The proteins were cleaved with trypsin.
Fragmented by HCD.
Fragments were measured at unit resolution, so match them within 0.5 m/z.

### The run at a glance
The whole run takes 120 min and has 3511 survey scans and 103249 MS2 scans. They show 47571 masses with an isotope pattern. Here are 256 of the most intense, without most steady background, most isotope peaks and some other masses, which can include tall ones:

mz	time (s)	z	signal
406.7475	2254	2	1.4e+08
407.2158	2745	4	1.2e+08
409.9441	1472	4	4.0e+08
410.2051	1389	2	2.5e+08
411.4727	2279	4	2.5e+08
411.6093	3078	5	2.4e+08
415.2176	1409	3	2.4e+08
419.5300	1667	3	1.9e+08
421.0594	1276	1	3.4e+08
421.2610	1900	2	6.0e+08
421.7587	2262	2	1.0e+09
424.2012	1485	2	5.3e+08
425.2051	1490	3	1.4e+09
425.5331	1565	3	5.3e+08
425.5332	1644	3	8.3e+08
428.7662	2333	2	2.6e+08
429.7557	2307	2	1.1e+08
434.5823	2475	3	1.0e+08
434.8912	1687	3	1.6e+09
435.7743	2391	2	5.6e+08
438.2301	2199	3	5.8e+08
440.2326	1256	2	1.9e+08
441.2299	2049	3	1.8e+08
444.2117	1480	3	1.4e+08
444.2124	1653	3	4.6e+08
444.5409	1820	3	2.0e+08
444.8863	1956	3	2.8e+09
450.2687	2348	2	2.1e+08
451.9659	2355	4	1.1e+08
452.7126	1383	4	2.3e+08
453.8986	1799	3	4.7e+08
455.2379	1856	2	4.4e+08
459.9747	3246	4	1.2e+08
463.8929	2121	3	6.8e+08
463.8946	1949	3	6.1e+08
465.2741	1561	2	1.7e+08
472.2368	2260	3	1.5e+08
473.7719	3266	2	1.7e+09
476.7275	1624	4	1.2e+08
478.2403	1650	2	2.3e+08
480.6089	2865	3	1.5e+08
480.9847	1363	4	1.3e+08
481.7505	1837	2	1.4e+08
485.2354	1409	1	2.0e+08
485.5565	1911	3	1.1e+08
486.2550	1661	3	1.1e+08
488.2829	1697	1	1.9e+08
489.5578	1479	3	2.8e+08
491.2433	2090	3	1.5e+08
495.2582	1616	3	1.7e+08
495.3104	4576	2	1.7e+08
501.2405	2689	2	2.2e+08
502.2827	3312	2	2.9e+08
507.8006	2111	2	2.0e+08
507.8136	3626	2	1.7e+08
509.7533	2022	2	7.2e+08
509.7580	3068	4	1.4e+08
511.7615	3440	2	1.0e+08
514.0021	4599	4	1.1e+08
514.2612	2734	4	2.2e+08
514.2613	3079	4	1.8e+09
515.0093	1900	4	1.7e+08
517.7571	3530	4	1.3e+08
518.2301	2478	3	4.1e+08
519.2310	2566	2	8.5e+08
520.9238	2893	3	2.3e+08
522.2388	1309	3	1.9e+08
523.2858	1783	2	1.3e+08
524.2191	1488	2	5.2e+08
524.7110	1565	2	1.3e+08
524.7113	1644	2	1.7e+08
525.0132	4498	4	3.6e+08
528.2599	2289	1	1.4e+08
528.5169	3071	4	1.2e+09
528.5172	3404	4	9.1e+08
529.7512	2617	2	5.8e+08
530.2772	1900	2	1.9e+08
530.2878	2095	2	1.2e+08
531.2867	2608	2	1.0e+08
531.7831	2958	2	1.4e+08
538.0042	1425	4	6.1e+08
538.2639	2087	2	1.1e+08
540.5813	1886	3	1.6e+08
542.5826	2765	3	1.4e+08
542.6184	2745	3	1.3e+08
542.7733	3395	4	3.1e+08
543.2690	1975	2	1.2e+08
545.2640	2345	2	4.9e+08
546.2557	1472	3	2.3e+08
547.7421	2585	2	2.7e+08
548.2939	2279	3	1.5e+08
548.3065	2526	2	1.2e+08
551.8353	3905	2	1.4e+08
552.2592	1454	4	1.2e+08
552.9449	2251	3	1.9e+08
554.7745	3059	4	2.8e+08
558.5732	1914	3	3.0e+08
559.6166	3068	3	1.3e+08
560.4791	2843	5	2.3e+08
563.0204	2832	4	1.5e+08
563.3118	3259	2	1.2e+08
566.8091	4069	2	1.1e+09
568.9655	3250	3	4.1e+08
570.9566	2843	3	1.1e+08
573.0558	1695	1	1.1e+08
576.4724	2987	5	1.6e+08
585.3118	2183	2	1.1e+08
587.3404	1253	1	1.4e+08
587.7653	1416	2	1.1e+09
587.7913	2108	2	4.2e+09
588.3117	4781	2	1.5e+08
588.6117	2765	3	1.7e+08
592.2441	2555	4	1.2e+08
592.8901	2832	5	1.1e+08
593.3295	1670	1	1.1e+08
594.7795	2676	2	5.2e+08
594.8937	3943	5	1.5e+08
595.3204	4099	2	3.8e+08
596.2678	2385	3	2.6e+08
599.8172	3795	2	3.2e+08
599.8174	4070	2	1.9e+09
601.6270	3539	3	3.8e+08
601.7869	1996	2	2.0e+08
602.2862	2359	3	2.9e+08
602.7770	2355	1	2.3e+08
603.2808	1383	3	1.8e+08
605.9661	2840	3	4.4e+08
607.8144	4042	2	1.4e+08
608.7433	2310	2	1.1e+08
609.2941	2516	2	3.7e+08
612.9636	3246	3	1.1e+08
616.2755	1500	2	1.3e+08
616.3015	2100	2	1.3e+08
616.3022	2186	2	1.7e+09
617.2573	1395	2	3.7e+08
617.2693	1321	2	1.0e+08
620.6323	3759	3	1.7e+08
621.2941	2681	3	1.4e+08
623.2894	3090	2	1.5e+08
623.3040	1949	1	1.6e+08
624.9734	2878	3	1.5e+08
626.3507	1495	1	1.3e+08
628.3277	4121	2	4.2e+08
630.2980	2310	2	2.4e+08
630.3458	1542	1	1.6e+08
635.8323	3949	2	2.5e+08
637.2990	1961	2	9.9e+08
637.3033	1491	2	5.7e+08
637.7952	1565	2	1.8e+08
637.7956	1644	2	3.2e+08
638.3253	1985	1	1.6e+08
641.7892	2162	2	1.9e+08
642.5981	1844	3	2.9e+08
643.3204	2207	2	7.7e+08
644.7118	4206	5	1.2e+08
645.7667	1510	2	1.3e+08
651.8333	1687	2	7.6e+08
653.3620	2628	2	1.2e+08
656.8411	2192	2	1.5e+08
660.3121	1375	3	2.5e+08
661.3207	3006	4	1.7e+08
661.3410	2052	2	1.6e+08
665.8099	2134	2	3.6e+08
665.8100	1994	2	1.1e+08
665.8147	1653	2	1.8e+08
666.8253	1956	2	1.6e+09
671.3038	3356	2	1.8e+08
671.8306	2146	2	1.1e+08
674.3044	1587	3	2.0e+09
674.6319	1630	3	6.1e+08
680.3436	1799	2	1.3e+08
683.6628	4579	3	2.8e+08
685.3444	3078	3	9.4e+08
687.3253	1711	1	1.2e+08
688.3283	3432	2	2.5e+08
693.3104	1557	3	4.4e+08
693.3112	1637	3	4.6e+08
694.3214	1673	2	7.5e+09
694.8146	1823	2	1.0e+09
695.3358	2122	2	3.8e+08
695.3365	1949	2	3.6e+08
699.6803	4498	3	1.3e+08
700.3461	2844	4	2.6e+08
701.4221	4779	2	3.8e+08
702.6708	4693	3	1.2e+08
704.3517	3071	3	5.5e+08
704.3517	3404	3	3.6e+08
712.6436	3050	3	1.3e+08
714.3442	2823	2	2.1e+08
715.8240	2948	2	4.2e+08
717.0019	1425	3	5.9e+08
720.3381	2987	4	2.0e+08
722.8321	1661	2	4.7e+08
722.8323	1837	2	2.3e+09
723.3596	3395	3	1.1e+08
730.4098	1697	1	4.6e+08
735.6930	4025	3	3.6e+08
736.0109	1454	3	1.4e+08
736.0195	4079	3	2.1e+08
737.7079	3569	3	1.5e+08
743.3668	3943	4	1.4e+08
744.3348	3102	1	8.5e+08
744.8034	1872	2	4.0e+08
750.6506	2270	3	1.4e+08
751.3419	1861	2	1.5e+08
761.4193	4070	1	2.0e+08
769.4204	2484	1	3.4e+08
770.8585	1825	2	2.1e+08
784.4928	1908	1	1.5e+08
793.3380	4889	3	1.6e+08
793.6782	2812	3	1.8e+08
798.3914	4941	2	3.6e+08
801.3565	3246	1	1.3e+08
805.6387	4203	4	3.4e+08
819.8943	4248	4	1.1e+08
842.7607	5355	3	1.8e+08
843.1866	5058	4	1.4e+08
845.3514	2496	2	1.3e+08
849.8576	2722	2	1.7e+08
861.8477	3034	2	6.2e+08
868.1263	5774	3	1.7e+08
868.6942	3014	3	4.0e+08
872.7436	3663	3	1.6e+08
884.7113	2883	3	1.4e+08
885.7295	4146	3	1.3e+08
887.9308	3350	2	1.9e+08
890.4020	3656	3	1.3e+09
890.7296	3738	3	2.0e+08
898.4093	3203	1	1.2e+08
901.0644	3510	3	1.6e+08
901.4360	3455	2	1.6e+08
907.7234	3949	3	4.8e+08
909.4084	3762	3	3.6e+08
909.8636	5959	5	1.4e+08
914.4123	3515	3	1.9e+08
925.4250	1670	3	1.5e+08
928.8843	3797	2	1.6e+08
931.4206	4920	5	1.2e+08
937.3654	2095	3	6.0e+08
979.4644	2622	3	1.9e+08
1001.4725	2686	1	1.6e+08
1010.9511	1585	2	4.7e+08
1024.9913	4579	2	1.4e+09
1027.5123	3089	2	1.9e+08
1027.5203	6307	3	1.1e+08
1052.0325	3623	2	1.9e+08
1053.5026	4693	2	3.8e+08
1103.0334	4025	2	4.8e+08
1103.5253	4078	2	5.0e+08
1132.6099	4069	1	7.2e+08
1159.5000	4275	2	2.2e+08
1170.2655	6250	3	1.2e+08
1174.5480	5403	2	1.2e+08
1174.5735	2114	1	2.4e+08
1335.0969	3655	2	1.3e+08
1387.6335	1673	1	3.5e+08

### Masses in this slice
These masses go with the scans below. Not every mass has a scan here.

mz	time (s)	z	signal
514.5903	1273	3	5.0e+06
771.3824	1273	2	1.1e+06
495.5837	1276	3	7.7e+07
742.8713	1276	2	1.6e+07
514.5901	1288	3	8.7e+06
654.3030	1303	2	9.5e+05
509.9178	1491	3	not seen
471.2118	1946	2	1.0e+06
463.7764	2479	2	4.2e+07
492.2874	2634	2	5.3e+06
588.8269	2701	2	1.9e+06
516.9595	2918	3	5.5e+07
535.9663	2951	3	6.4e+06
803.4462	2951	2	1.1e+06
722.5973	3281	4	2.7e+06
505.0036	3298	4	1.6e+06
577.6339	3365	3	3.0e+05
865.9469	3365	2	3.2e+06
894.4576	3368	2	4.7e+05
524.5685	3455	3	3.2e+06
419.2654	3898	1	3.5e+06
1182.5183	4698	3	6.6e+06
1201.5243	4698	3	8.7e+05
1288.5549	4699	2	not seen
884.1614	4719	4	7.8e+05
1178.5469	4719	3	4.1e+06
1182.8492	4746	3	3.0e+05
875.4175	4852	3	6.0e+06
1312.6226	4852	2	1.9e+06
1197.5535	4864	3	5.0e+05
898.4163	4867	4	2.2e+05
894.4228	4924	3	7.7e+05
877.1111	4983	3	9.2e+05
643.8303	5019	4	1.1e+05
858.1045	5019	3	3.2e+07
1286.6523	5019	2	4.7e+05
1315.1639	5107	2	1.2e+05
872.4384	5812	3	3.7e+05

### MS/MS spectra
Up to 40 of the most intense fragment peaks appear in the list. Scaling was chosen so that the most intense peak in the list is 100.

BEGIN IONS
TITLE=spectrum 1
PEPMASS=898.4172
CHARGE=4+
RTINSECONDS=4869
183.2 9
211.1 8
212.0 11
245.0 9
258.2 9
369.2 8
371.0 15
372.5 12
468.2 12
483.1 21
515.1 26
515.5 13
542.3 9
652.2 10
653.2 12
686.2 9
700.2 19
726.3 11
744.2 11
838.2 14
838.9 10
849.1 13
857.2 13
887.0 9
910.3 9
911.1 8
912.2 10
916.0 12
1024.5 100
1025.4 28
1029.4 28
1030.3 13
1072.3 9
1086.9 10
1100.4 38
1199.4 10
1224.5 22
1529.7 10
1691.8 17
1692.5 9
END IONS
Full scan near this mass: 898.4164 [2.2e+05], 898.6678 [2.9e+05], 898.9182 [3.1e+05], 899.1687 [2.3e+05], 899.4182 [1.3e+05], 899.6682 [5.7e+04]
Call: (cam)-HQC(cam)TC(cam)IDGAVGC(cam)IPLC(cam)PQELSLPNLGC(cam)PNPR - speculative
Ions assigned: {"369.2": "y3-17", "372.5": "b5^2", "483.1": "b3 or y4", "515.1": "b8^2", "700.2": "y6", "744.2": "b5", "857.2": "b6", "910.3": "y8-17", "1024.5": "y9", "1025.4": "y9+i", "1029.4": "b8", "1030.3": "b8+i", "1072.3": "a9", "1100.4": "b9", "1199.4": "b10", "1224.5": "y11", "1529.7": "b13", "1691.8": "y15"}

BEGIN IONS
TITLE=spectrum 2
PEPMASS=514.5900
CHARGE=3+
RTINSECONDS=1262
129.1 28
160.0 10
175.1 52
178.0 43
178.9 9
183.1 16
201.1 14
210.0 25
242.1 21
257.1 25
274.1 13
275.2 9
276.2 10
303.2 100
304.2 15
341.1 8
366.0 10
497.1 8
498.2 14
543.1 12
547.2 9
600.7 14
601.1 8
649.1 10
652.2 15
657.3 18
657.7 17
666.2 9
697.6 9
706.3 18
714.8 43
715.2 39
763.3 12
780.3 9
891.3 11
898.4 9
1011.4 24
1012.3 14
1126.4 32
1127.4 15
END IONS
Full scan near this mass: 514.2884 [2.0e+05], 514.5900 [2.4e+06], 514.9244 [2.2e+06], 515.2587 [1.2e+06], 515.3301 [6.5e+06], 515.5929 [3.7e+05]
Call: LDLDH(cam)KSEEDKR - fair
Ions assigned: {"175.1": "y1", "201.1": "a2", "274.1": "y4^2", "303.2": "y2", "498.2": "b8^2", "543.1": "y8^2", "547.2": "y4", "600.7": "y9^2", "657.3": "y10^2", "714.8": "y11^2", "763.3": "y6", "891.3": "y7"}

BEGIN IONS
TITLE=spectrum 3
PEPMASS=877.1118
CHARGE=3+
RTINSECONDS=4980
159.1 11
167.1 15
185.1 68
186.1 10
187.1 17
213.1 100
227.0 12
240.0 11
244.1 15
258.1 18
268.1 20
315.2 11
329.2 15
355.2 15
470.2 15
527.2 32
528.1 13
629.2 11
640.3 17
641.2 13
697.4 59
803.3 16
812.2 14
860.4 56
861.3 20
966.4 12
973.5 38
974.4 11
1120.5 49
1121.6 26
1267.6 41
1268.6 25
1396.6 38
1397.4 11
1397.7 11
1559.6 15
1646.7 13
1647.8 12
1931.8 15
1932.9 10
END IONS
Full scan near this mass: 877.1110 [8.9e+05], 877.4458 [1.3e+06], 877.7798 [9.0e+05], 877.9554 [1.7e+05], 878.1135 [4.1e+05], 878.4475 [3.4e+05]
Call: VLVSGLEPSTSYEFFLYGLH(cam)EGK - fair; VLVSGLEPSTSYEFFLYGLHE(cam)GK - speculative
Positional isomers that this scan does not fully resolve.
Ions assigned (top candidate): {"167.1": "y3^2", "185.1": "a2", "187.1": "y2-17", "213.1": "b2", "315.2": "y3-18", "527.2": "y4", "528.1": "y4+i", "640.3": "y5", "697.4": "y6", "860.4": "y7", "861.3": "y7+i", "966.4": "y16^2", "973.5": "y8", "974.4": "y8+i", "1120.5": "y9", "1121.6": "y9+i", "1267.6": "y10", "1268.6": "y10+i", "1396.6": "y11", "1559.6": "y12", "1646.7": "y13", "1647.8": "y13+i", "1931.8": "y16"}

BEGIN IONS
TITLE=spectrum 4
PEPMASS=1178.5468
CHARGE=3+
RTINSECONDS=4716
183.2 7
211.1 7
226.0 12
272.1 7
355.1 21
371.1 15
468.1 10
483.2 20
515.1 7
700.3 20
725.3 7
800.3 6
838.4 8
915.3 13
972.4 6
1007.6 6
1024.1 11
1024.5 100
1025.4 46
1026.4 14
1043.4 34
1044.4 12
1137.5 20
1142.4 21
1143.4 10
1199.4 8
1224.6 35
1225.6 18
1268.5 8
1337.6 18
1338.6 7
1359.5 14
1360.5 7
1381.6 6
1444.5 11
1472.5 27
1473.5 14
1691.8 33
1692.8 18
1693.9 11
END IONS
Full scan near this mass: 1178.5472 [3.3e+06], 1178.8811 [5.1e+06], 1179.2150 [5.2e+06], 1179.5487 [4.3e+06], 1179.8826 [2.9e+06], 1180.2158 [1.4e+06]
Call: HQC(cam)TC(cam)IDGAVGC(cam)IPLC(cam)PQELSLPNLGC(cam)PNPR - firm
Ions assigned: {"272.1": "y2", "483.2": "y4", "700.3": "y6", "800.3": "b6", "915.3": "b7", "972.4": "b8", "1024.5": "y9", "1025.4": "y9+i", "1043.4": "b9", "1044.4": "b9+i", "1137.5": "y10", "1142.4": "b10", "1143.4": "b10+i", "1199.4": "b11", "1224.6": "y11", "1225.6": "y11+i", "1337.6": "y12", "1338.6": "y12+i", "1359.5": "b12", "1360.5": "b12+i", "1444.5": "a13", "1472.5": "b13", "1473.5": "b13+i", "1691.8": "y15", "1692.8": "y15+i"}

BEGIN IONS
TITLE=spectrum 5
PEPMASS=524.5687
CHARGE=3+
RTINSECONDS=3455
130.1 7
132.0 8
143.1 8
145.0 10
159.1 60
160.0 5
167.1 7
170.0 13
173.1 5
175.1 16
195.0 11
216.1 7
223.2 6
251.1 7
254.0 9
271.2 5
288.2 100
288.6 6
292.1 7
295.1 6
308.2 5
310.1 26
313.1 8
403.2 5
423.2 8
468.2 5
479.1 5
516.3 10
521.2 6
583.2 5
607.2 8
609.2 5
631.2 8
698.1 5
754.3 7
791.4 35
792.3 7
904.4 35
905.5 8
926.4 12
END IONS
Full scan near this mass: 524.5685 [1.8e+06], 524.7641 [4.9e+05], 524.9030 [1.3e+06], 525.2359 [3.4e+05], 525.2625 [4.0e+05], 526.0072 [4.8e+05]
Call: DGWDGHLC(cam)DLDIR - firm
Ions assigned: {"145.0": "a2", "159.1": "imm. W", "173.1": "b2", "175.1": "y1", "271.2": "y2-17", "288.2": "y2", "403.2": "y3", "516.3": "y4", "521.2": "y8^2", "607.2": "y10^2", "631.2": "y5", "791.4": "y6", "792.3": "y6+i", "904.4": "y7", "905.5": "y7+i"}

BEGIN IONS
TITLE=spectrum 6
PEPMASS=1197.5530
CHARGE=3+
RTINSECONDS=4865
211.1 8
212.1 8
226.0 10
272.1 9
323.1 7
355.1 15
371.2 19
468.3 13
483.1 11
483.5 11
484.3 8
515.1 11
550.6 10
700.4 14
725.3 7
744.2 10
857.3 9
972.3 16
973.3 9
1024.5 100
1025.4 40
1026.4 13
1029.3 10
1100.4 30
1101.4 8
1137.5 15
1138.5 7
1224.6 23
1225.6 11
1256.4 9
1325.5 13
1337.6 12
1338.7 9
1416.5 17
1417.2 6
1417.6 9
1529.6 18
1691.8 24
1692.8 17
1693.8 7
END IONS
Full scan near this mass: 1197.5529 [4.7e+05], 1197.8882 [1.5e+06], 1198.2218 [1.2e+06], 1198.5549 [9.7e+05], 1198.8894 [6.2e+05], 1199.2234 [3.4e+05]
Relative to scan 4, this peptide measures about 57.02 Da heavier. The peaks in common include that scan's y2, y6, y9, y10, y11, y12 and y15. Moved by the same mass: scan 4's b6 to 857.3, b7 to 972.3, b8 to 1029.3, b9 to 1100.4, b11 to 1256.4.
Call: (cam)-HQC(cam)TC(cam)IDGAVGC(cam)IPLC(cam)PQELSLPNLGC(cam)PNPR - tentative; H(cam)QC(cam)TC(cam)IDGAVGC(cam)IPLC(cam)PQELSLPNLGC(cam)PNPR - speculative
Positional isomers that this scan does not fully resolve.
Ions assigned (top candidate): {"272.1": "y2", "323.1": "b2", "483.1": "b3", "515.1": "b8^2", "550.6": "b9^2", "700.4": "y6", "744.2": "b5", "857.3": "b6", "972.3": "b7", "973.3": "b7+i", "1024.5": "y9", "1025.4": "y9+i", "1029.3": "b8", "1100.4": "b9", "1101.4": "b9+i", "1137.5": "y10", "1138.5": "y10+i", "1224.6": "y11", "1225.6": "y11+i", "1256.4": "b11", "1337.6": "y12", "1338.7": "y12+i", "1416.5": "b12", "1529.6": "b13", "1691.8": "y15", "1692.8": "y15+i"}

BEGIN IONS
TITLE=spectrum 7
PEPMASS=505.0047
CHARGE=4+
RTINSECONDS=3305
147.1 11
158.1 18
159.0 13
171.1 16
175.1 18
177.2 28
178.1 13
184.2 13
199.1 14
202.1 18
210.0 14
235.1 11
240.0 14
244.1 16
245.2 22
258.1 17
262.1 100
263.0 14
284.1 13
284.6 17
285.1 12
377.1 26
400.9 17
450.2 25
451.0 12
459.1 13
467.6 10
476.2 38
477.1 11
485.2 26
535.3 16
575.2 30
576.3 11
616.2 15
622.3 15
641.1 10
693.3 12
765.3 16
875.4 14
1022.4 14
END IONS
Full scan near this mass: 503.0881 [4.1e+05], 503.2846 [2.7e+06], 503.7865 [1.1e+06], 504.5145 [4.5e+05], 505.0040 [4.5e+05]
Call: KEPAHHDFLGFYVVDSR - good
Ions assigned: {"158.1": "y1-17", "175.1": "y1", "240.0": "b2-18", "244.1": "y2-18", "258.1": "b2", "262.1": "y2", "377.1": "y3", "476.2": "y4", "477.1": "y4+i", "535.3": "a5", "575.2": "y5", "576.3": "y5+i"}

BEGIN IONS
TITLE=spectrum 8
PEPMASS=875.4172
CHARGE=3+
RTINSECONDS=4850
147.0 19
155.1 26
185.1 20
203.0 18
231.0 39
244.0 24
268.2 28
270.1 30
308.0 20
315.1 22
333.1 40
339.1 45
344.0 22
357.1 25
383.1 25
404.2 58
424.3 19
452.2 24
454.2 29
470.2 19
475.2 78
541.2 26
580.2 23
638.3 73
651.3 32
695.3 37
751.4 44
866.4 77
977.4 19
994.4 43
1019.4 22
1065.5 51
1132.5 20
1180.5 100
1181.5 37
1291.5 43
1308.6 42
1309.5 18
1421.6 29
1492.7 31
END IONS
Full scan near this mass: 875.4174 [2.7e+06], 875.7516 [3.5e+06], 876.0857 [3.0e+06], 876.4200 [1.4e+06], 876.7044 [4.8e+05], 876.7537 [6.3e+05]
Call: DDLSGYVDPGLALQDAQDLYAAGEK - firm
Ions assigned: {"147.0": "y1", "203.0": "a2", "231.0": "b2", "315.1": "y3-18", "333.1": "y3", "344.0": "b3", "404.2": "y4", "470.2": "b5-18", "475.2": "y5", "638.3": "y6", "651.3": "b6", "751.4": "y7", "866.4": "y8", "977.4": "y9-17", "994.4": "y9", "1019.4": "b10", "1065.5": "y10", "1132.5": "b11", "1180.5": "y11", "1181.5": "y11+i", "1308.6": "y12", "1309.5": "y12+i", "1421.6": "y13", "1492.7": "y14"}

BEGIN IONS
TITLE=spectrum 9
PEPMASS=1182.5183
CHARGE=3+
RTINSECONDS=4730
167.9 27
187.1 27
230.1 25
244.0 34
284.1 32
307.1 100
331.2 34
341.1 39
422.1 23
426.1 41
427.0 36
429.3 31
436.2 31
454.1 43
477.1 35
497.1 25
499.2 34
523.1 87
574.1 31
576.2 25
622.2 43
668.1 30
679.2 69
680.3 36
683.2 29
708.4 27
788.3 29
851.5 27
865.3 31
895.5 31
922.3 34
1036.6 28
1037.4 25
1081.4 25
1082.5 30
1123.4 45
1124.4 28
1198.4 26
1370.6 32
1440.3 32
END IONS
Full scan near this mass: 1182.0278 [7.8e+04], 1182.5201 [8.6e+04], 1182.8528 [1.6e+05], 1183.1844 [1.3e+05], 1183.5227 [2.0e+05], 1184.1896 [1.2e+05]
Call: GEGPIWLDNVYC(cam)TGGEATLAAC(cam)SSNGWGVTDC(cam)K - good
Ions assigned: {"187.1": "b2", "244.0": "b3", "307.1": "y2", "341.1": "b4", "422.1": "y3", "436.2": "b5-18", "454.1": "b5", "523.1": "y4", "622.2": "y5", "679.2": "y6", "680.3": "y6+i", "865.3": "y7", "922.3": "y8", "1081.4": "b10", "1123.4": "y10", "1124.4": "y10+i", "1370.6": "y12"}

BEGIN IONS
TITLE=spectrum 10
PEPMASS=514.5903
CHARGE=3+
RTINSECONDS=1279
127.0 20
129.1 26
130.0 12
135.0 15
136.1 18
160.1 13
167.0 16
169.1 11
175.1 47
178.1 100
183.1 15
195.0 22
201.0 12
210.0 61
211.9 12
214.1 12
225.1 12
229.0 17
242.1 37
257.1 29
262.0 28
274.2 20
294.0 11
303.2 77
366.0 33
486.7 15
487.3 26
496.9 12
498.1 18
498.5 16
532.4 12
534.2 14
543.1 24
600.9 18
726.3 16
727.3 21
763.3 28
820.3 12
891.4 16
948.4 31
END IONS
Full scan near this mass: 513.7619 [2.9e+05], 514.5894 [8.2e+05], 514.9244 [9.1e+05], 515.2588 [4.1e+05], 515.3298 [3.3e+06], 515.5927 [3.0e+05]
Call: LDLDH(cam)KSEEDKR - tentative; LDLDHK(cam)SEEDKR - speculative; LDLDHKSE(cam)EDKR - speculative
Positional isomers that this scan does not fully resolve.
Ions assigned (top candidate): {"175.1": "y1", "201.0": "a2", "210.0": "y3^2", "229.0": "b2", "274.2": "y4^2", "303.2": "y2", "498.1": "b8^2", "534.2": "y8-18^2", "543.1": "y8^2", "600.9": "y9^2", "763.3": "y6", "891.4": "y7"}

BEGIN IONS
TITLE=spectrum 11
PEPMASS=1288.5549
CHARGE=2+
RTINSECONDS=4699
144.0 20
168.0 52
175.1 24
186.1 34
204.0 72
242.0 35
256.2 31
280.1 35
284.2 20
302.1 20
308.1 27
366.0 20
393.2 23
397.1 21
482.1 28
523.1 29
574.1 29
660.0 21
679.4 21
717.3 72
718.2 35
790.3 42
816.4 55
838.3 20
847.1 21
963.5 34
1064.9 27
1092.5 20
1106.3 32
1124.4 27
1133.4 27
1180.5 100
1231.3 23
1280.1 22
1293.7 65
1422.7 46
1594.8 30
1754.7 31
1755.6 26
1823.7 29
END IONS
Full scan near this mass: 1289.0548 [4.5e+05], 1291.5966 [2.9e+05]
Call: C(cam)FGPSIC(cam)C(cam)GDELGC(cam)FVGTAEALR - firm
Ions assigned: {"175.1": "y1", "280.1": "a2", "308.1": "b2", "717.3": "y7", "718.2": "y7+i", "816.4": "y8", "963.5": "y9", "1106.3": "y20^2", "1180.5": "y11", "1293.7": "y12", "1422.7": "y13", "1594.8": "y15", "1754.7": "y16", "1755.6": "y16+i"}

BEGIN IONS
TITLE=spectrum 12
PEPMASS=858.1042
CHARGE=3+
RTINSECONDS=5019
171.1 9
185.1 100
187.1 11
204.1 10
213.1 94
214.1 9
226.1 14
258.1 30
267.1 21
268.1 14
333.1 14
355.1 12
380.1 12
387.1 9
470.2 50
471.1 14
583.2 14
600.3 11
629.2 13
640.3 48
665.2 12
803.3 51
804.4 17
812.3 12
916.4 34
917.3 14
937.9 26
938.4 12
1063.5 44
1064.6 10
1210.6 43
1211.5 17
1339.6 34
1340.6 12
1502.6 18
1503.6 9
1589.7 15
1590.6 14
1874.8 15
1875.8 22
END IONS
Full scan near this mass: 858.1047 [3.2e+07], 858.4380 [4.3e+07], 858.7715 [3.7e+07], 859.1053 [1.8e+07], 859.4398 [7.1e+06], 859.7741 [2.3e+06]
Call: VLVSGLEPSTSYEFFLYGLHEGK - firm
Ions assigned: {"185.1": "a2", "187.1": "y2-17", "204.1": "y2", "213.1": "b2", "333.1": "y3", "470.2": "y4", "471.1": "y4+i", "583.2": "y5", "640.3": "y6", "803.3": "y7", "804.4": "y7+i", "916.4": "y8", "917.3": "y8+i", "937.9": "y16^2", "1063.5": "y9", "1064.6": "y9+i", "1210.6": "y10", "1211.5": "y10+i", "1339.6": "y11", "1340.6": "y11+i", "1502.6": "y12", "1503.6": "y12+i", "1589.7": "y13", "1590.6": "y13+i", "1874.8": "y16"}

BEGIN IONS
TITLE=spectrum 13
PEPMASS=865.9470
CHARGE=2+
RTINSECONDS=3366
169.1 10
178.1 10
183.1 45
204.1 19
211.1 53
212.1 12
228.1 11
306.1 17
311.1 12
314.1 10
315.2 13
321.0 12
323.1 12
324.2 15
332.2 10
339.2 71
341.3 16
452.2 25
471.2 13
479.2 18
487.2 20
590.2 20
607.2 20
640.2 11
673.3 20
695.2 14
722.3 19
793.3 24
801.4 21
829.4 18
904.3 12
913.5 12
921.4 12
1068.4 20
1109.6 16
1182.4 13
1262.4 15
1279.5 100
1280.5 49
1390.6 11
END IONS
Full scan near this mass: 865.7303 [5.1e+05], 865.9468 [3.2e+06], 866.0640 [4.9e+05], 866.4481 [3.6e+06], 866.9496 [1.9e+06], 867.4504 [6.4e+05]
Call: IPLQPNFQADQFQGK - firm
Ions assigned: {"183.1": "a2", "204.1": "y2", "211.1": "b2", "306.1": "b3-18", "314.1": "y3-18", "315.2": "y3-17", "324.2": "b3", "332.2": "y3", "452.2": "b4", "479.2": "y4", "590.2": "y5-17", "607.2": "y5", "640.2": "y11^2", "722.3": "y6", "793.3": "y7", "904.3": "y8-17", "921.4": "y8", "1068.4": "y9", "1182.4": "y10", "1262.4": "y11-17", "1279.5": "y11", "1280.5": "y11+i", "1390.6": "y12-17"}

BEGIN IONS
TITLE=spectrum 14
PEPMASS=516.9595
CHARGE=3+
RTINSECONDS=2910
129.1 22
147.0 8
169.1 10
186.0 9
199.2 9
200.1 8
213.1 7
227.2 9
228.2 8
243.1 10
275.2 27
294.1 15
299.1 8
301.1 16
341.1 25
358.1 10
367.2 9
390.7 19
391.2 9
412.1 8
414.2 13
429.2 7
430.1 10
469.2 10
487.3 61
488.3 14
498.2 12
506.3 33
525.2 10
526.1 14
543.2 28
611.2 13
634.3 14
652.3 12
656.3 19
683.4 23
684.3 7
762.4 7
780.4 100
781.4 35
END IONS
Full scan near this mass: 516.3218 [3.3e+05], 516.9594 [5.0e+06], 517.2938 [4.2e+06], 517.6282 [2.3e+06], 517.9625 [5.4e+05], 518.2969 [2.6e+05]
Call: IEDANLIPPVPDKK - tentative; LEDANLIPPVPDKK - tentative
The I/L forms fit the peaks equally well.
Ions assigned (top candidate): {"129.1": "y1-18", "147.0": "y1", "243.1": "b2", "275.2": "y2", "358.1": "b3", "390.7": "y7^2", "412.1": "b4-17", "429.2": "b4", "469.2": "y4-18", "487.3": "y4", "488.3": "y4+i", "525.2": "b5-18", "543.2": "b5", "656.3": "b6", "683.4": "y6", "684.3": "y6+i", "762.4": "y7-18", "780.4": "y7", "781.4": "y7+i"}

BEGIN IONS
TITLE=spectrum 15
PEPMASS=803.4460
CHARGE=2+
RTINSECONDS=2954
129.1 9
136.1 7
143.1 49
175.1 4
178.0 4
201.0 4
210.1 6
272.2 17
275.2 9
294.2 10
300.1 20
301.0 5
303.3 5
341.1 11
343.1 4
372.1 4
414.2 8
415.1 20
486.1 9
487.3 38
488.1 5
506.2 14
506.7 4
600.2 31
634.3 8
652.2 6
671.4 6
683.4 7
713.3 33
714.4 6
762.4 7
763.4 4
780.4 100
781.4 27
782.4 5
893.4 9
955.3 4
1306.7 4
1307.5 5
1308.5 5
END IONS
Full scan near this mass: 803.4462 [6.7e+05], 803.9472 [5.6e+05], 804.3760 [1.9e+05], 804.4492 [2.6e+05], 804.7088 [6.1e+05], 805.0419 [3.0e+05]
Call: (cam)-IEDANLIPPVPDKK - speculative; (cam)-LEDANLIPPVPDKK - speculative
The I/L forms fit the peaks equally well.
Ions assigned (top candidate): {"129.1": "y1-18", "143.1": "a1", "272.2": "a2", "275.2": "y2", "300.1": "b2", "372.1": "y3-18", "415.1": "b3", "486.1": "b4", "487.3": "y4", "488.1": "y4+i", "600.2": "b5", "683.4": "y6", "713.3": "b6", "714.4": "b6+i", "762.4": "y7-18", "780.4": "y7", "781.4": "y7+i", "893.4": "y8", "1306.7": "y12"}

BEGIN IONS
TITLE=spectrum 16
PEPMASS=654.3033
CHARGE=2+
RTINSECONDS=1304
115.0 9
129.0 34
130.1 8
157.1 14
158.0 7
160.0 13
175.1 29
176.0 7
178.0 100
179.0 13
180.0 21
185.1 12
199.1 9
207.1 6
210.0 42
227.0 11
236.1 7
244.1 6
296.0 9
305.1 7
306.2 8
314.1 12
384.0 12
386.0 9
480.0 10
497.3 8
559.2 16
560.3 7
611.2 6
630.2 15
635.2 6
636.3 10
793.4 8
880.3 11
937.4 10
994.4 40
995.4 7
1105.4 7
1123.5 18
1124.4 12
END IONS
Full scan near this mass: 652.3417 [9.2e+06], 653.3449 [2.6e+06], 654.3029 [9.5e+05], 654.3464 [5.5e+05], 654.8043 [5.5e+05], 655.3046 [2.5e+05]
Call: SPEGGSYAGAQAGR - firm
Ions assigned: {"157.1": "a2 or y1-18", "175.1": "y1", "185.1": "b2", "296.0": "b3-18", "314.1": "b3", "497.3": "b6-18", "559.2": "y6", "560.3": "y6+i", "630.2": "y7", "793.4": "y8", "880.3": "y9", "937.4": "y10", "994.4": "y11", "995.4": "y11+i", "1123.5": "y12", "1124.4": "y12+i"}

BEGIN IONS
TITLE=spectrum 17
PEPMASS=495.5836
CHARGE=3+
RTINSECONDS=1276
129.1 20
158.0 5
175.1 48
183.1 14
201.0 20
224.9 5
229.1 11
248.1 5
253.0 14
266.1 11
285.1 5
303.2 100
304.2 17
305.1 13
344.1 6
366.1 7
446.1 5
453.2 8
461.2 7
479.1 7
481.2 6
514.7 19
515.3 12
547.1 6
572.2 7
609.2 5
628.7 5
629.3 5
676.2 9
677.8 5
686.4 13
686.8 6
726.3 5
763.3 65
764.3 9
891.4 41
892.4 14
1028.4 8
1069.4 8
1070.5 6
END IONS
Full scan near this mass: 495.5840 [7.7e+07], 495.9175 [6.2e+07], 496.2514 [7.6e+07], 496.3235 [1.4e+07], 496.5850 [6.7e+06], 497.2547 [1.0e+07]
Call: LDLDHKSEEDKR - firm
Ions assigned: {"158.0": "y1-17", "175.1": "y1", "201.0": "a2", "229.1": "b2", "285.1": "y2-18", "303.2": "y2", "446.1": "y7^2", "514.7": "y8^2", "547.1": "y4", "572.2": "y9^2", "629.3": "y10^2", "676.2": "y5", "686.4": "y11^2", "763.3": "y6", "764.3": "y6+i", "891.4": "y7", "892.4": "y7+i", "1028.4": "y8"}

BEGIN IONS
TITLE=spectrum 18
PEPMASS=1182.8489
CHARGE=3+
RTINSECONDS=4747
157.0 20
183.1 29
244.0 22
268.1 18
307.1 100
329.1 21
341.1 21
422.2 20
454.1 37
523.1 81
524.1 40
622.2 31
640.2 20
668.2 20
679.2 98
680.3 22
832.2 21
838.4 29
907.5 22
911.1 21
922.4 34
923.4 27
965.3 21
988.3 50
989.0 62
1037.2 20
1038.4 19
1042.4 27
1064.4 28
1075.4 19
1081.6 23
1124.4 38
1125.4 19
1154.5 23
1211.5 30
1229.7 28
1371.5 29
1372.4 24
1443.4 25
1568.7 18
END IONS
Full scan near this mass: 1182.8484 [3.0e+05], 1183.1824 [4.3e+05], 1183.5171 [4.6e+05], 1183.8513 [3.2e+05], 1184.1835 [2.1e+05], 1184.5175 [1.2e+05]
Against scan 9, this peptide measures about 0.99 Da heavier. Recurring here: scan 9's b4, b5, y2, y3, y4, y5, y6 and y8.
Call: GEGPIWLDNVYC(cam)TGGEATLAAC(cam)SSN(deam)GWGVTDC(cam)K - good
Ions assigned: {"244.0": "b3", "307.1": "y2", "341.1": "b4", "422.2": "y3", "454.1": "b5", "523.1": "y4", "622.2": "y5", "640.2": "b6", "679.2": "y6", "680.3": "y6+i", "922.4": "y8", "965.3": "b9-17", "1064.4": "b10-17", "1124.4": "y10", "1125.4": "y10+i", "1211.5": "y11", "1371.5": "y12", "1372.4": "y12+i"}

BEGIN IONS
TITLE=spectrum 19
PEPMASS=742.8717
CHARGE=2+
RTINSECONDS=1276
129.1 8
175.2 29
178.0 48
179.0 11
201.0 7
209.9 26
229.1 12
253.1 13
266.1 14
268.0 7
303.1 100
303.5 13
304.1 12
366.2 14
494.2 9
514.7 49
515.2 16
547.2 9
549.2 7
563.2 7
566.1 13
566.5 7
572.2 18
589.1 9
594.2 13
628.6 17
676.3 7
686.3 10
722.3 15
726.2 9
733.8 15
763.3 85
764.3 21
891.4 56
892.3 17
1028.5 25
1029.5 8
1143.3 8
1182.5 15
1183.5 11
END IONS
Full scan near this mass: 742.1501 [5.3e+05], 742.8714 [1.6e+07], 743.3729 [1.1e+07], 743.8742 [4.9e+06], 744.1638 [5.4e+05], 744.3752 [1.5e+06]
The same neutral mass as scan 17, at another charge and at about the same time. The peaks in common include that scan's y4, y5, y6, y7, y8, y8^2, y9^2 and y11^2.
Call: LDLDHKSEEDKR - firm
Ions assigned: {"175.2": "y1", "201.0": "a2", "229.1": "b2", "303.1": "y2", "514.7": "y8^2", "547.2": "y4", "563.2": "y9-18^2", "572.2": "y9^2", "594.2": "b5", "676.3": "y5", "686.3": "y11^2", "722.3": "b6", "733.8": "p-18^2", "763.3": "y6", "764.3": "y6+i", "891.4": "y7", "892.3": "y7+i", "1028.5": "y8", "1029.5": "y8+i", "1143.3": "y9", "1182.5": "b10", "1183.5": "b10+i"}

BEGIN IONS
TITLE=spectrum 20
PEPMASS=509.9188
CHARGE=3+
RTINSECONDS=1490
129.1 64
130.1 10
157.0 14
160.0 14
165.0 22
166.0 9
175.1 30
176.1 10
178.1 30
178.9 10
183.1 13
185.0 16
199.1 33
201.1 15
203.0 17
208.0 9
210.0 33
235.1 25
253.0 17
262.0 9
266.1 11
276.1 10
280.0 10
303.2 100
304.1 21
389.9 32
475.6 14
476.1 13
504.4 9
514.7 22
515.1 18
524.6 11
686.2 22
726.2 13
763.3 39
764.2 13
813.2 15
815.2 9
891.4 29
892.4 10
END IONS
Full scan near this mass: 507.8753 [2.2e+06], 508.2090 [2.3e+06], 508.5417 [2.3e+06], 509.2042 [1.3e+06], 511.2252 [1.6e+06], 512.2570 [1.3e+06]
Relative to scan 17, the neutral mass is about 43.01 Da heavier. The peaks in common include that scan's y1, y2, y6, y7, y8^2 and y11^2.
Call: (carb)-LDLDHKSEEDKR - good
Ions assigned: {"129.1": "a1", "157.0": "b1 or y1-18", "175.1": "y1", "303.2": "y2", "514.7": "y8^2", "686.2": "y11^2", "763.3": "y6", "764.2": "y6+i", "891.4": "y7", "892.4": "y7+i"}

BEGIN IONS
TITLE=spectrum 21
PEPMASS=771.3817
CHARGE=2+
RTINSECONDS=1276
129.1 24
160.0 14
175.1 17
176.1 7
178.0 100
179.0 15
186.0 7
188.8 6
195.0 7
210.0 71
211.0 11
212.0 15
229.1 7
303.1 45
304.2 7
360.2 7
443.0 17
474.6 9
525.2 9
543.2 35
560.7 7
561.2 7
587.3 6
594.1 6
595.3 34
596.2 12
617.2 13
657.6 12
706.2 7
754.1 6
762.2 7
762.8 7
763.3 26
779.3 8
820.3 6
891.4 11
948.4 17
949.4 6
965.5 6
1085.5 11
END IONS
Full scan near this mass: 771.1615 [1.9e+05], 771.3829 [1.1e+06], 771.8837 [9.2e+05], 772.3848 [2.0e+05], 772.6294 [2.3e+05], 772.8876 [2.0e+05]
Call: LDLDHK(cam)SEEDKR - speculative; LDLDHKSEED(cam)KR - speculative; LDLDHKSEE(cam)DKR - speculative; LDLDH(cam)KSEEDKR - speculative
Positional isomers that this scan does not fully resolve.
Ions assigned (top candidate): {"175.1": "y1", "229.1": "b2", "303.1": "y2", "474.6": "y7^2", "543.2": "y8^2", "594.1": "b5", "657.6": "y10^2", "763.3": "y6", "779.3": "b6", "948.4": "y7", "949.4": "y7+i", "1085.5": "y8"}

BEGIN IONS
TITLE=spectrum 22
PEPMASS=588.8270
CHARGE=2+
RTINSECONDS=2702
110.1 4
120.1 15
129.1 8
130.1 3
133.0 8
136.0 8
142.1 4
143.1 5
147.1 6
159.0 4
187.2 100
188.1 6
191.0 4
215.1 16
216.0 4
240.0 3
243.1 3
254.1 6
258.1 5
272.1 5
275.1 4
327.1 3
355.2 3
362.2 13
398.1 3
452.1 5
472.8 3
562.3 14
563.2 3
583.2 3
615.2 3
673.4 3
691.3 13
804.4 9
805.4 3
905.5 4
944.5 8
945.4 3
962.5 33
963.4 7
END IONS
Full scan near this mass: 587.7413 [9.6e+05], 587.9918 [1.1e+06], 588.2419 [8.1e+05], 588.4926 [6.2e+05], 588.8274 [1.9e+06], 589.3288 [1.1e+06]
Call: TLGTLESLSQK - firm
Ions assigned: {"129.1": "y1-18", "147.1": "y1", "187.2": "a2", "215.1": "b2", "254.1": "b3-18", "258.1": "y2-17", "272.1": "b3", "275.1": "y2", "355.2": "b4-18", "362.2": "y3", "562.3": "y5", "563.2": "y5+i", "615.2": "b6", "673.4": "y6-18", "691.3": "y6", "804.4": "y7", "805.4": "y7+i", "905.5": "y8", "944.5": "y9-18", "962.5": "y9", "963.4": "y9+i"}

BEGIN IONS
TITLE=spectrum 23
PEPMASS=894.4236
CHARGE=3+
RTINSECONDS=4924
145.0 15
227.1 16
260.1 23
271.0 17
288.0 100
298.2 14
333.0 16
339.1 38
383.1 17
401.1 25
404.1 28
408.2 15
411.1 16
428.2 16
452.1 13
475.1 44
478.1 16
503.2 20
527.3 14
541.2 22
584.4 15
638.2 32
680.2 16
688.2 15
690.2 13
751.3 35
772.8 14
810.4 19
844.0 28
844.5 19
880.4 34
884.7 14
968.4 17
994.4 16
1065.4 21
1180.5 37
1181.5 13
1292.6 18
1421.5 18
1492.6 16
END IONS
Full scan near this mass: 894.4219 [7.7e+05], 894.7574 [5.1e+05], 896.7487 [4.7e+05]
Call: (cam)-DDLSGYVDPGLALQDAQDLYAAGEK - speculative; DD(cam)LSGYVDPGLALQDAQDLYAAGEK - speculative; D(cam)DLSGYVDPGLALQDAQDLYAAGEK - speculative
Positional isomers that this scan does not fully resolve.
Ions assigned (top candidate): {"145.0": "a1", "260.1": "a2", "271.0": "b2-17", "288.0": "b2", "333.0": "y3", "383.1": "b3-18", "401.1": "b3", "404.1": "y4", "475.1": "y5", "638.2": "y6", "680.2": "a6", "690.2": "b6-18", "751.3": "y7", "844.5": "b16^2", "880.4": "y17^2", "994.4": "y9", "1065.4": "y10", "1180.5": "y11", "1181.5": "y11+i", "1421.5": "y13", "1492.6": "y14"}

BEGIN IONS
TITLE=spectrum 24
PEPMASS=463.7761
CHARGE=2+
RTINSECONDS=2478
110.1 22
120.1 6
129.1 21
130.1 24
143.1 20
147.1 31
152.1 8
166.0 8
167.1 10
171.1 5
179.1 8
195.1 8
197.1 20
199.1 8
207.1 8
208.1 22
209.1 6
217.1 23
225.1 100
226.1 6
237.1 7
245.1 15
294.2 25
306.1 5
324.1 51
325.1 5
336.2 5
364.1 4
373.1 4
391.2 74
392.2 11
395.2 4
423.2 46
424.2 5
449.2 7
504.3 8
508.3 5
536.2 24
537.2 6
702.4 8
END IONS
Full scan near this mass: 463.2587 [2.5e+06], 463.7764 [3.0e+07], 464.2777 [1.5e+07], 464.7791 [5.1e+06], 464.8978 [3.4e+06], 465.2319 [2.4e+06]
Call: SHVVIPFK - firm
Ions assigned: {"110.1": "imm. H", "120.1": "imm. F", "129.1": "y1-18", "130.1": "y1-17", "147.1": "y1", "197.1": "a2", "207.1": "b2-18", "225.1": "b2", "294.2": "y2", "306.1": "b3-18", "324.1": "b3", "373.1": "y3-18", "391.2": "y3", "392.2": "y3+i", "395.2": "a4", "423.2": "b4", "424.2": "b4+i", "504.3": "y4", "508.3": "a5", "536.2": "b5", "537.2": "b5+i", "702.4": "y6"}

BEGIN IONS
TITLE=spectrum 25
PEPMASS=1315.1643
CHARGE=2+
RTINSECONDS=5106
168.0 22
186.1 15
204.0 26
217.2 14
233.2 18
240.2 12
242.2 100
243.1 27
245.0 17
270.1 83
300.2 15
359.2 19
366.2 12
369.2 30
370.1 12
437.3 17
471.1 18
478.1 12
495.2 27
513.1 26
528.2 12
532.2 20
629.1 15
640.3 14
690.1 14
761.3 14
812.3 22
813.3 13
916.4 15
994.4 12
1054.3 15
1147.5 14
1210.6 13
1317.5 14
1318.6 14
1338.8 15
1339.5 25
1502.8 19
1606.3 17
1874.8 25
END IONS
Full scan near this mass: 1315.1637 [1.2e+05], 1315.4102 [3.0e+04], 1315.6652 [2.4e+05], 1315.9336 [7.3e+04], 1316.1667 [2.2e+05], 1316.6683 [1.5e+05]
Call: (cam)-VLVSGLEPSTSYEFFLYGLHEGK - tentative
Ions assigned: {"186.1": "y2-18", "204.0": "y2", "242.2": "a2", "270.1": "b2", "369.2": "b3", "495.2": "b5-18", "513.1": "b5", "640.3": "y6", "916.4": "y8", "1210.6": "y10", "1339.5": "y11", "1502.8": "y12", "1874.8": "y16"}

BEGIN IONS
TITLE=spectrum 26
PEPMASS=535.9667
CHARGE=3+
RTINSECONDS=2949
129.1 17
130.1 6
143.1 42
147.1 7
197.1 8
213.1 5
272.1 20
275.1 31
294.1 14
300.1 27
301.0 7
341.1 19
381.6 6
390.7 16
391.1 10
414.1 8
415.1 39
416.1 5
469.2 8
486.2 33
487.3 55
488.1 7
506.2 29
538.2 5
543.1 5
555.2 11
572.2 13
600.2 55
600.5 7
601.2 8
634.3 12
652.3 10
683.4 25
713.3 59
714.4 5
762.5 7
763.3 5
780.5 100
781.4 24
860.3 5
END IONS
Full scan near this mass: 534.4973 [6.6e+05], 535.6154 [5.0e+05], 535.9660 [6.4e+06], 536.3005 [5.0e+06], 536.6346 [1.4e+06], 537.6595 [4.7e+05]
Call: (cam)-IEDANLIPPVPDKK - speculative; (cam)-LEDANLIPPVPDKK - speculative
The I/L forms fit the peaks equally well.
Ions assigned (top candidate): {"129.1": "y1-18", "143.1": "a1", "147.1": "y1", "272.1": "a2", "275.1": "y2", "294.1": "y5^2", "300.1": "b2", "381.6": "y7-18^2", "390.7": "y7^2", "415.1": "b3", "416.1": "b3+i", "469.2": "y4-18", "486.2": "b4", "487.3": "y4", "488.1": "y4+i", "572.2": "a5", "600.2": "b5", "683.4": "y6", "713.3": "b6", "714.4": "b6+i", "762.5": "y7-18", "780.5": "y7", "781.4": "y7+i"}

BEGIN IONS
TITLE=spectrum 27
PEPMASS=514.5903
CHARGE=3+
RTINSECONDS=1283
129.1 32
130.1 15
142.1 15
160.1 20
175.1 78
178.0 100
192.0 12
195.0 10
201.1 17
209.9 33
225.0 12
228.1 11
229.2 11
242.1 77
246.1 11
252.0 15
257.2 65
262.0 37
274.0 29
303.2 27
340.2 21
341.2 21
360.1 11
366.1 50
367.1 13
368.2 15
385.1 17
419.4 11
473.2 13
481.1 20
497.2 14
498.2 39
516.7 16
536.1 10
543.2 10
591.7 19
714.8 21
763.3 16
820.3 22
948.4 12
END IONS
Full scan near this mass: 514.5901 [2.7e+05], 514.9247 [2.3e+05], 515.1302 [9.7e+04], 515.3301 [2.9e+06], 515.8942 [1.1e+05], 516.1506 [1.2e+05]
Call: LDLDHKSE(cam)EDKR - speculative; LDLDHK(cam)SEEDKR - speculative; LDLDHKSEE(cam)DKR - speculative; LDLDHKSEED(cam)KR - speculative
Positional isomers that this scan does not fully resolve.
Ions assigned (top candidate): {"175.1": "y1", "201.1": "a2", "209.9": "y3^2", "229.2": "b2 or b4^2", "303.2": "y2", "498.2": "b8^2", "543.2": "y8^2", "714.8": "y11^2", "820.3": "y6", "948.4": "y7"}

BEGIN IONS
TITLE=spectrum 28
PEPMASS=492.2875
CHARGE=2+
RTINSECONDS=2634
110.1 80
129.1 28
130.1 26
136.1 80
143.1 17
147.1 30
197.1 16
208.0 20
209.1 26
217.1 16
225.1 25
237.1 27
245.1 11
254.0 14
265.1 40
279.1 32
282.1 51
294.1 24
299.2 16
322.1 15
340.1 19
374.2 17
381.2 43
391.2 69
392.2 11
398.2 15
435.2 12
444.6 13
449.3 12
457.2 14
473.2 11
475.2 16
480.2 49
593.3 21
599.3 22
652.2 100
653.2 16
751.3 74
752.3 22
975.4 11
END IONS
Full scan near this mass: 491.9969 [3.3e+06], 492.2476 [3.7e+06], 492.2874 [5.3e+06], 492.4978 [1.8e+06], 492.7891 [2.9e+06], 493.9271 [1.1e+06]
Compared with scan 24, this peptide measures about 57.02 Da heavier. Recurring here: that scan's y1, y2 and y3. Moved by the same mass: that scan's b2 to 282.1, b3 to 381.2, b4 to 480.2, b5 to 593.3.
Call: SH(cam)VVIPFK - tentative; (cam)-SHVVIPFK - speculative
Positional isomers that this scan does not fully resolve.
Ions assigned (top candidate): {"129.1": "y1-18", "147.1": "y1", "254.0": "a2", "282.1": "b2", "294.1": "y2", "374.2": "y3-17", "381.2": "b3", "391.2": "y3", "392.2": "y3+i", "449.3": "y7^2", "480.2": "b4", "593.3": "b5"}

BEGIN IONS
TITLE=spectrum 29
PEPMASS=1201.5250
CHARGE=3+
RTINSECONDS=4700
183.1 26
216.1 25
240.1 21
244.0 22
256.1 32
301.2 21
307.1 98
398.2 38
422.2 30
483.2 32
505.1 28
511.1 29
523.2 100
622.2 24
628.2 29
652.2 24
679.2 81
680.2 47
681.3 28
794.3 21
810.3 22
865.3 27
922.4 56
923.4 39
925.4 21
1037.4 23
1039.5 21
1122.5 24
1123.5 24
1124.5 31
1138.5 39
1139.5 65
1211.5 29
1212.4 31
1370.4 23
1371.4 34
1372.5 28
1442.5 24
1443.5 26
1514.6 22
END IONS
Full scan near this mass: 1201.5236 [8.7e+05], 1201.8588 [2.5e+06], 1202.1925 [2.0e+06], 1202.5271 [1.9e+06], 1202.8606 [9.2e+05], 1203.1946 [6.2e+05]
Relative to scan 9, the neutral mass is about 57.02 Da heavier. Recurring here: scan 9's y3, y4, y5, y6, y7, y8, y10 and y12. Shifted by that mass: scan 9's b2 to 244.0, b3 to 301.2, b4 to 398.2, b5 to 511.1, b10 to 1138.5.
Call: (cam)-GEGPIWLDNVYC(cam)TGGEATLAAC(cam)SSNGWGVTDC(cam)K - fair
Ions assigned: {"216.1": "a2", "244.0": "b2", "256.1": "b5^2", "301.2": "b3", "307.1": "y2", "398.2": "b4", "422.2": "y3", "505.1": "y4-18", "511.1": "b5", "523.2": "y4", "622.2": "y5", "679.2": "y6", "680.2": "y6+i", "810.3": "b7", "865.3": "y7", "922.4": "y8", "923.4": "y8+i", "925.4": "b8", "1037.4": "b19-18^2 or b19-17^2", "1039.5": "b9", "1123.5": "y10", "1138.5": "b10", "1370.4": "y12", "1443.5": "b12-18"}

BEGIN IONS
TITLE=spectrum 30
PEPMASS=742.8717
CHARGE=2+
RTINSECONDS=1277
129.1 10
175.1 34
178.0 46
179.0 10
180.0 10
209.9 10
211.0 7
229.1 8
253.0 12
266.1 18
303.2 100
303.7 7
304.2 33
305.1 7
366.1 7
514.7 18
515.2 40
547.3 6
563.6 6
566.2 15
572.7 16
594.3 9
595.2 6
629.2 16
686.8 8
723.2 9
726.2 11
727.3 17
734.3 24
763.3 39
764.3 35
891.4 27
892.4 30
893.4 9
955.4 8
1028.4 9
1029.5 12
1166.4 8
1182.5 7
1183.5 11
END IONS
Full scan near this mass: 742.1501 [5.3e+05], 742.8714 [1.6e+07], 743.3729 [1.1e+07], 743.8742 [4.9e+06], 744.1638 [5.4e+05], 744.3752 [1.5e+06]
The same precursor as scan 19 and at about the same time. Shared peaks include that scan's y2, y4, y6, y7, y8, y8^2, y9^2 and y11^2.
Call: LDLDHKSEEDKR - firm
Ions assigned: {"175.1": "y1", "229.1": "b2", "303.2": "y2", "515.2": "y8^2", "547.3": "y4", "566.2": "a5", "572.7": "y9^2", "594.3": "b5", "629.2": "y10^2", "686.8": "y11^2", "763.3": "y6", "891.4": "y7", "1028.4": "y8", "1182.5": "b10"}

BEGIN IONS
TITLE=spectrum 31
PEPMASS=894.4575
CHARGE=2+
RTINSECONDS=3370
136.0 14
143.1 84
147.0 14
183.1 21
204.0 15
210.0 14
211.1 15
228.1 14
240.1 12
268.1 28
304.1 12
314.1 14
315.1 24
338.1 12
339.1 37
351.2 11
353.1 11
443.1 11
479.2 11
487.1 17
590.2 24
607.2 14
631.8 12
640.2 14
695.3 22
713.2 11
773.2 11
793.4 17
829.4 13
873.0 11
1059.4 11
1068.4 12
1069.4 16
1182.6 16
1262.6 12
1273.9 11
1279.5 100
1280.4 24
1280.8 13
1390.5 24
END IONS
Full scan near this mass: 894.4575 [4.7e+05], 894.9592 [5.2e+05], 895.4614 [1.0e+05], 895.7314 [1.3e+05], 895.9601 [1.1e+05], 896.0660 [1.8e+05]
Against scan 13, this peptide measures about 57.02 Da heavier. The peaks in common include scan 13's y2, y4, y5, y7, y9, y10, y11 and y11^2. Moved by the same mass: scan 13's b2 to 268.1.
Call: (cam)-IPLQPNFQADQFQGK - fair
Ions assigned: {"143.1": "a1", "147.0": "y1", "204.0": "y2", "240.1": "a2", "268.1": "b2", "314.1": "y3-18", "315.1": "y3-17", "353.1": "a3", "479.2": "y4", "590.2": "y5-17", "607.2": "y5", "640.2": "y11^2", "793.4": "y7", "1068.4": "y9", "1182.6": "y10", "1262.6": "y11-17", "1279.5": "y11", "1280.4": "y11+i", "1390.5": "y12-17"}

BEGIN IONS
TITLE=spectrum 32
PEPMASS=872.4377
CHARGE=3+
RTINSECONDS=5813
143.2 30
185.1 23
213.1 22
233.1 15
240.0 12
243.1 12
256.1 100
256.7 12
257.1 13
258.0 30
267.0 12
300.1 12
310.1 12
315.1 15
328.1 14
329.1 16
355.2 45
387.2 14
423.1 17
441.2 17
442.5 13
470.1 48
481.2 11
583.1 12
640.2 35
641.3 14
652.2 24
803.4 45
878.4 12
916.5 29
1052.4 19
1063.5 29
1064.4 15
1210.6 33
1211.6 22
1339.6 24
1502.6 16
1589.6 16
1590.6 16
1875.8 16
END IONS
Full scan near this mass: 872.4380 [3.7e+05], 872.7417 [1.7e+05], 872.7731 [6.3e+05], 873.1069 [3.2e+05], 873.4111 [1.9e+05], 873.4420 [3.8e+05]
Against scan 12, the neutral mass is about 43.00 Da heavier. Recurring here: scan 12's y6, y7, y8, y9, y10, y11, y12 and y13. Shifted by that mass: scan 12's b2 to 256.1.
Call: (carb)-VLVSGLEPSTSYEFFLYGLHEGK - good
Ions assigned: {"256.1": "b2", "315.1": "y3-18", "355.2": "b3", "470.1": "y4", "481.2": "b5-18", "583.1": "y5", "640.2": "y6", "641.3": "y6+i", "803.4": "y7", "916.5": "y8", "1063.5": "y9", "1064.4": "y9+i", "1210.6": "y10", "1211.6": "y10+i", "1339.6": "y11", "1502.6": "y12", "1589.6": "y13", "1590.6": "y13+i"}

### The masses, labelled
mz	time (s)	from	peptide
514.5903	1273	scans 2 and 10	LDLDH(cam)KSEEDKR (uncertain)
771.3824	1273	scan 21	LDLDHK(cam)SEEDKR (only a guess)
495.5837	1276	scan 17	LDLDHKSEEDKR
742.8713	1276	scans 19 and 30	LDLDHKSEEDKR
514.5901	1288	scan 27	LDLDHKSE(cam)EDKR (only a guess)
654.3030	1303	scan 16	SPEGGSYAGAQAGR
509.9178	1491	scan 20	(carb)-LDLDHKSEEDKR
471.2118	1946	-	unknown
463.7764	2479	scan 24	SHVVIPFK
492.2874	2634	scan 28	SH(cam)VVIPFK (uncertain)
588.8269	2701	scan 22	TLGTLESLSQK
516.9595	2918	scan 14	IEDANLIPPVPDKK (I or L uncertain)
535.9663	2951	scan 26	(cam)-IEDANLIPPVPDKK (only a guess)
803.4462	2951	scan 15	(cam)-IEDANLIPPVPDKK (only a guess)
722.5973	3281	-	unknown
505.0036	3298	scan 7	KEPAHHDFLGFYVVDSR
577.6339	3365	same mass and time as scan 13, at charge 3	IPLQPNFQADQFQGK
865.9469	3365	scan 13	IPLQPNFQADQFQGK
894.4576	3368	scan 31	(cam)-IPLQPNFQADQFQGK (uncertain)
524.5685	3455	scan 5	DGWDGHLC(cam)DLDIR
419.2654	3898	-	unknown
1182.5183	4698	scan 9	GEGPIWLDNVYC(cam)TGGEATLAAC(cam)SSNGWGVTDC(cam)K
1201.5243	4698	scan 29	(cam)-GEGPIWLDNVYC(cam)TGGEATLAAC(cam)SSNGWGVTDC(cam)K (uncertain)
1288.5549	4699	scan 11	C(cam)FGPSIC(cam)C(cam)GDELGC(cam)FVGTAEALR
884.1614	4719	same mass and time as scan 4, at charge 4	HQC(cam)TC(cam)IDGAVGC(cam)IPLC(cam)PQELSLPNLGC(cam)PNPR
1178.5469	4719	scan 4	HQC(cam)TC(cam)IDGAVGC(cam)IPLC(cam)PQELSLPNLGC(cam)PNPR
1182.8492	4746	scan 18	GEGPIWLDNVYC(cam)TGGEATLAAC(cam)SSN(deam)GWGVTDC(cam)K
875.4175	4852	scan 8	DDLSGYVDPGLALQDAQDLYAAGEK
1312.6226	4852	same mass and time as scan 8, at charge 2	DDLSGYVDPGLALQDAQDLYAAGEK
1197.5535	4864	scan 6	(cam)-HQC(cam)TC(cam)IDGAVGC(cam)IPLC(cam)PQELSLPNLGC(cam)PNPR (uncertain)
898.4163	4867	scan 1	(cam)-HQC(cam)TC(cam)IDGAVGC(cam)IPLC(cam)PQELSLPNLGC(cam)PNPR (only a guess)
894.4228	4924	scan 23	(cam)-DDLSGYVDPGLALQDAQDLYAAGEK (only a guess)
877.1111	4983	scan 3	VLVSGLEPSTSYEFFLYGLH(cam)EGK (uncertain)
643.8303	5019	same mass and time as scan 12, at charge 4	VLVSGLEPSTSYEFFLYGLHEGK
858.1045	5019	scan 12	VLVSGLEPSTSYEFFLYGLHEGK
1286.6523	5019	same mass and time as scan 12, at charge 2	VLVSGLEPSTSYEFFLYGLHEGK
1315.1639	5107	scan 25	(cam)-VLVSGLEPSTSYEFFLYGLHEGK (only a guess)
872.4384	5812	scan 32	(carb)-VLVSGLEPSTSYEFFLYGLHEGK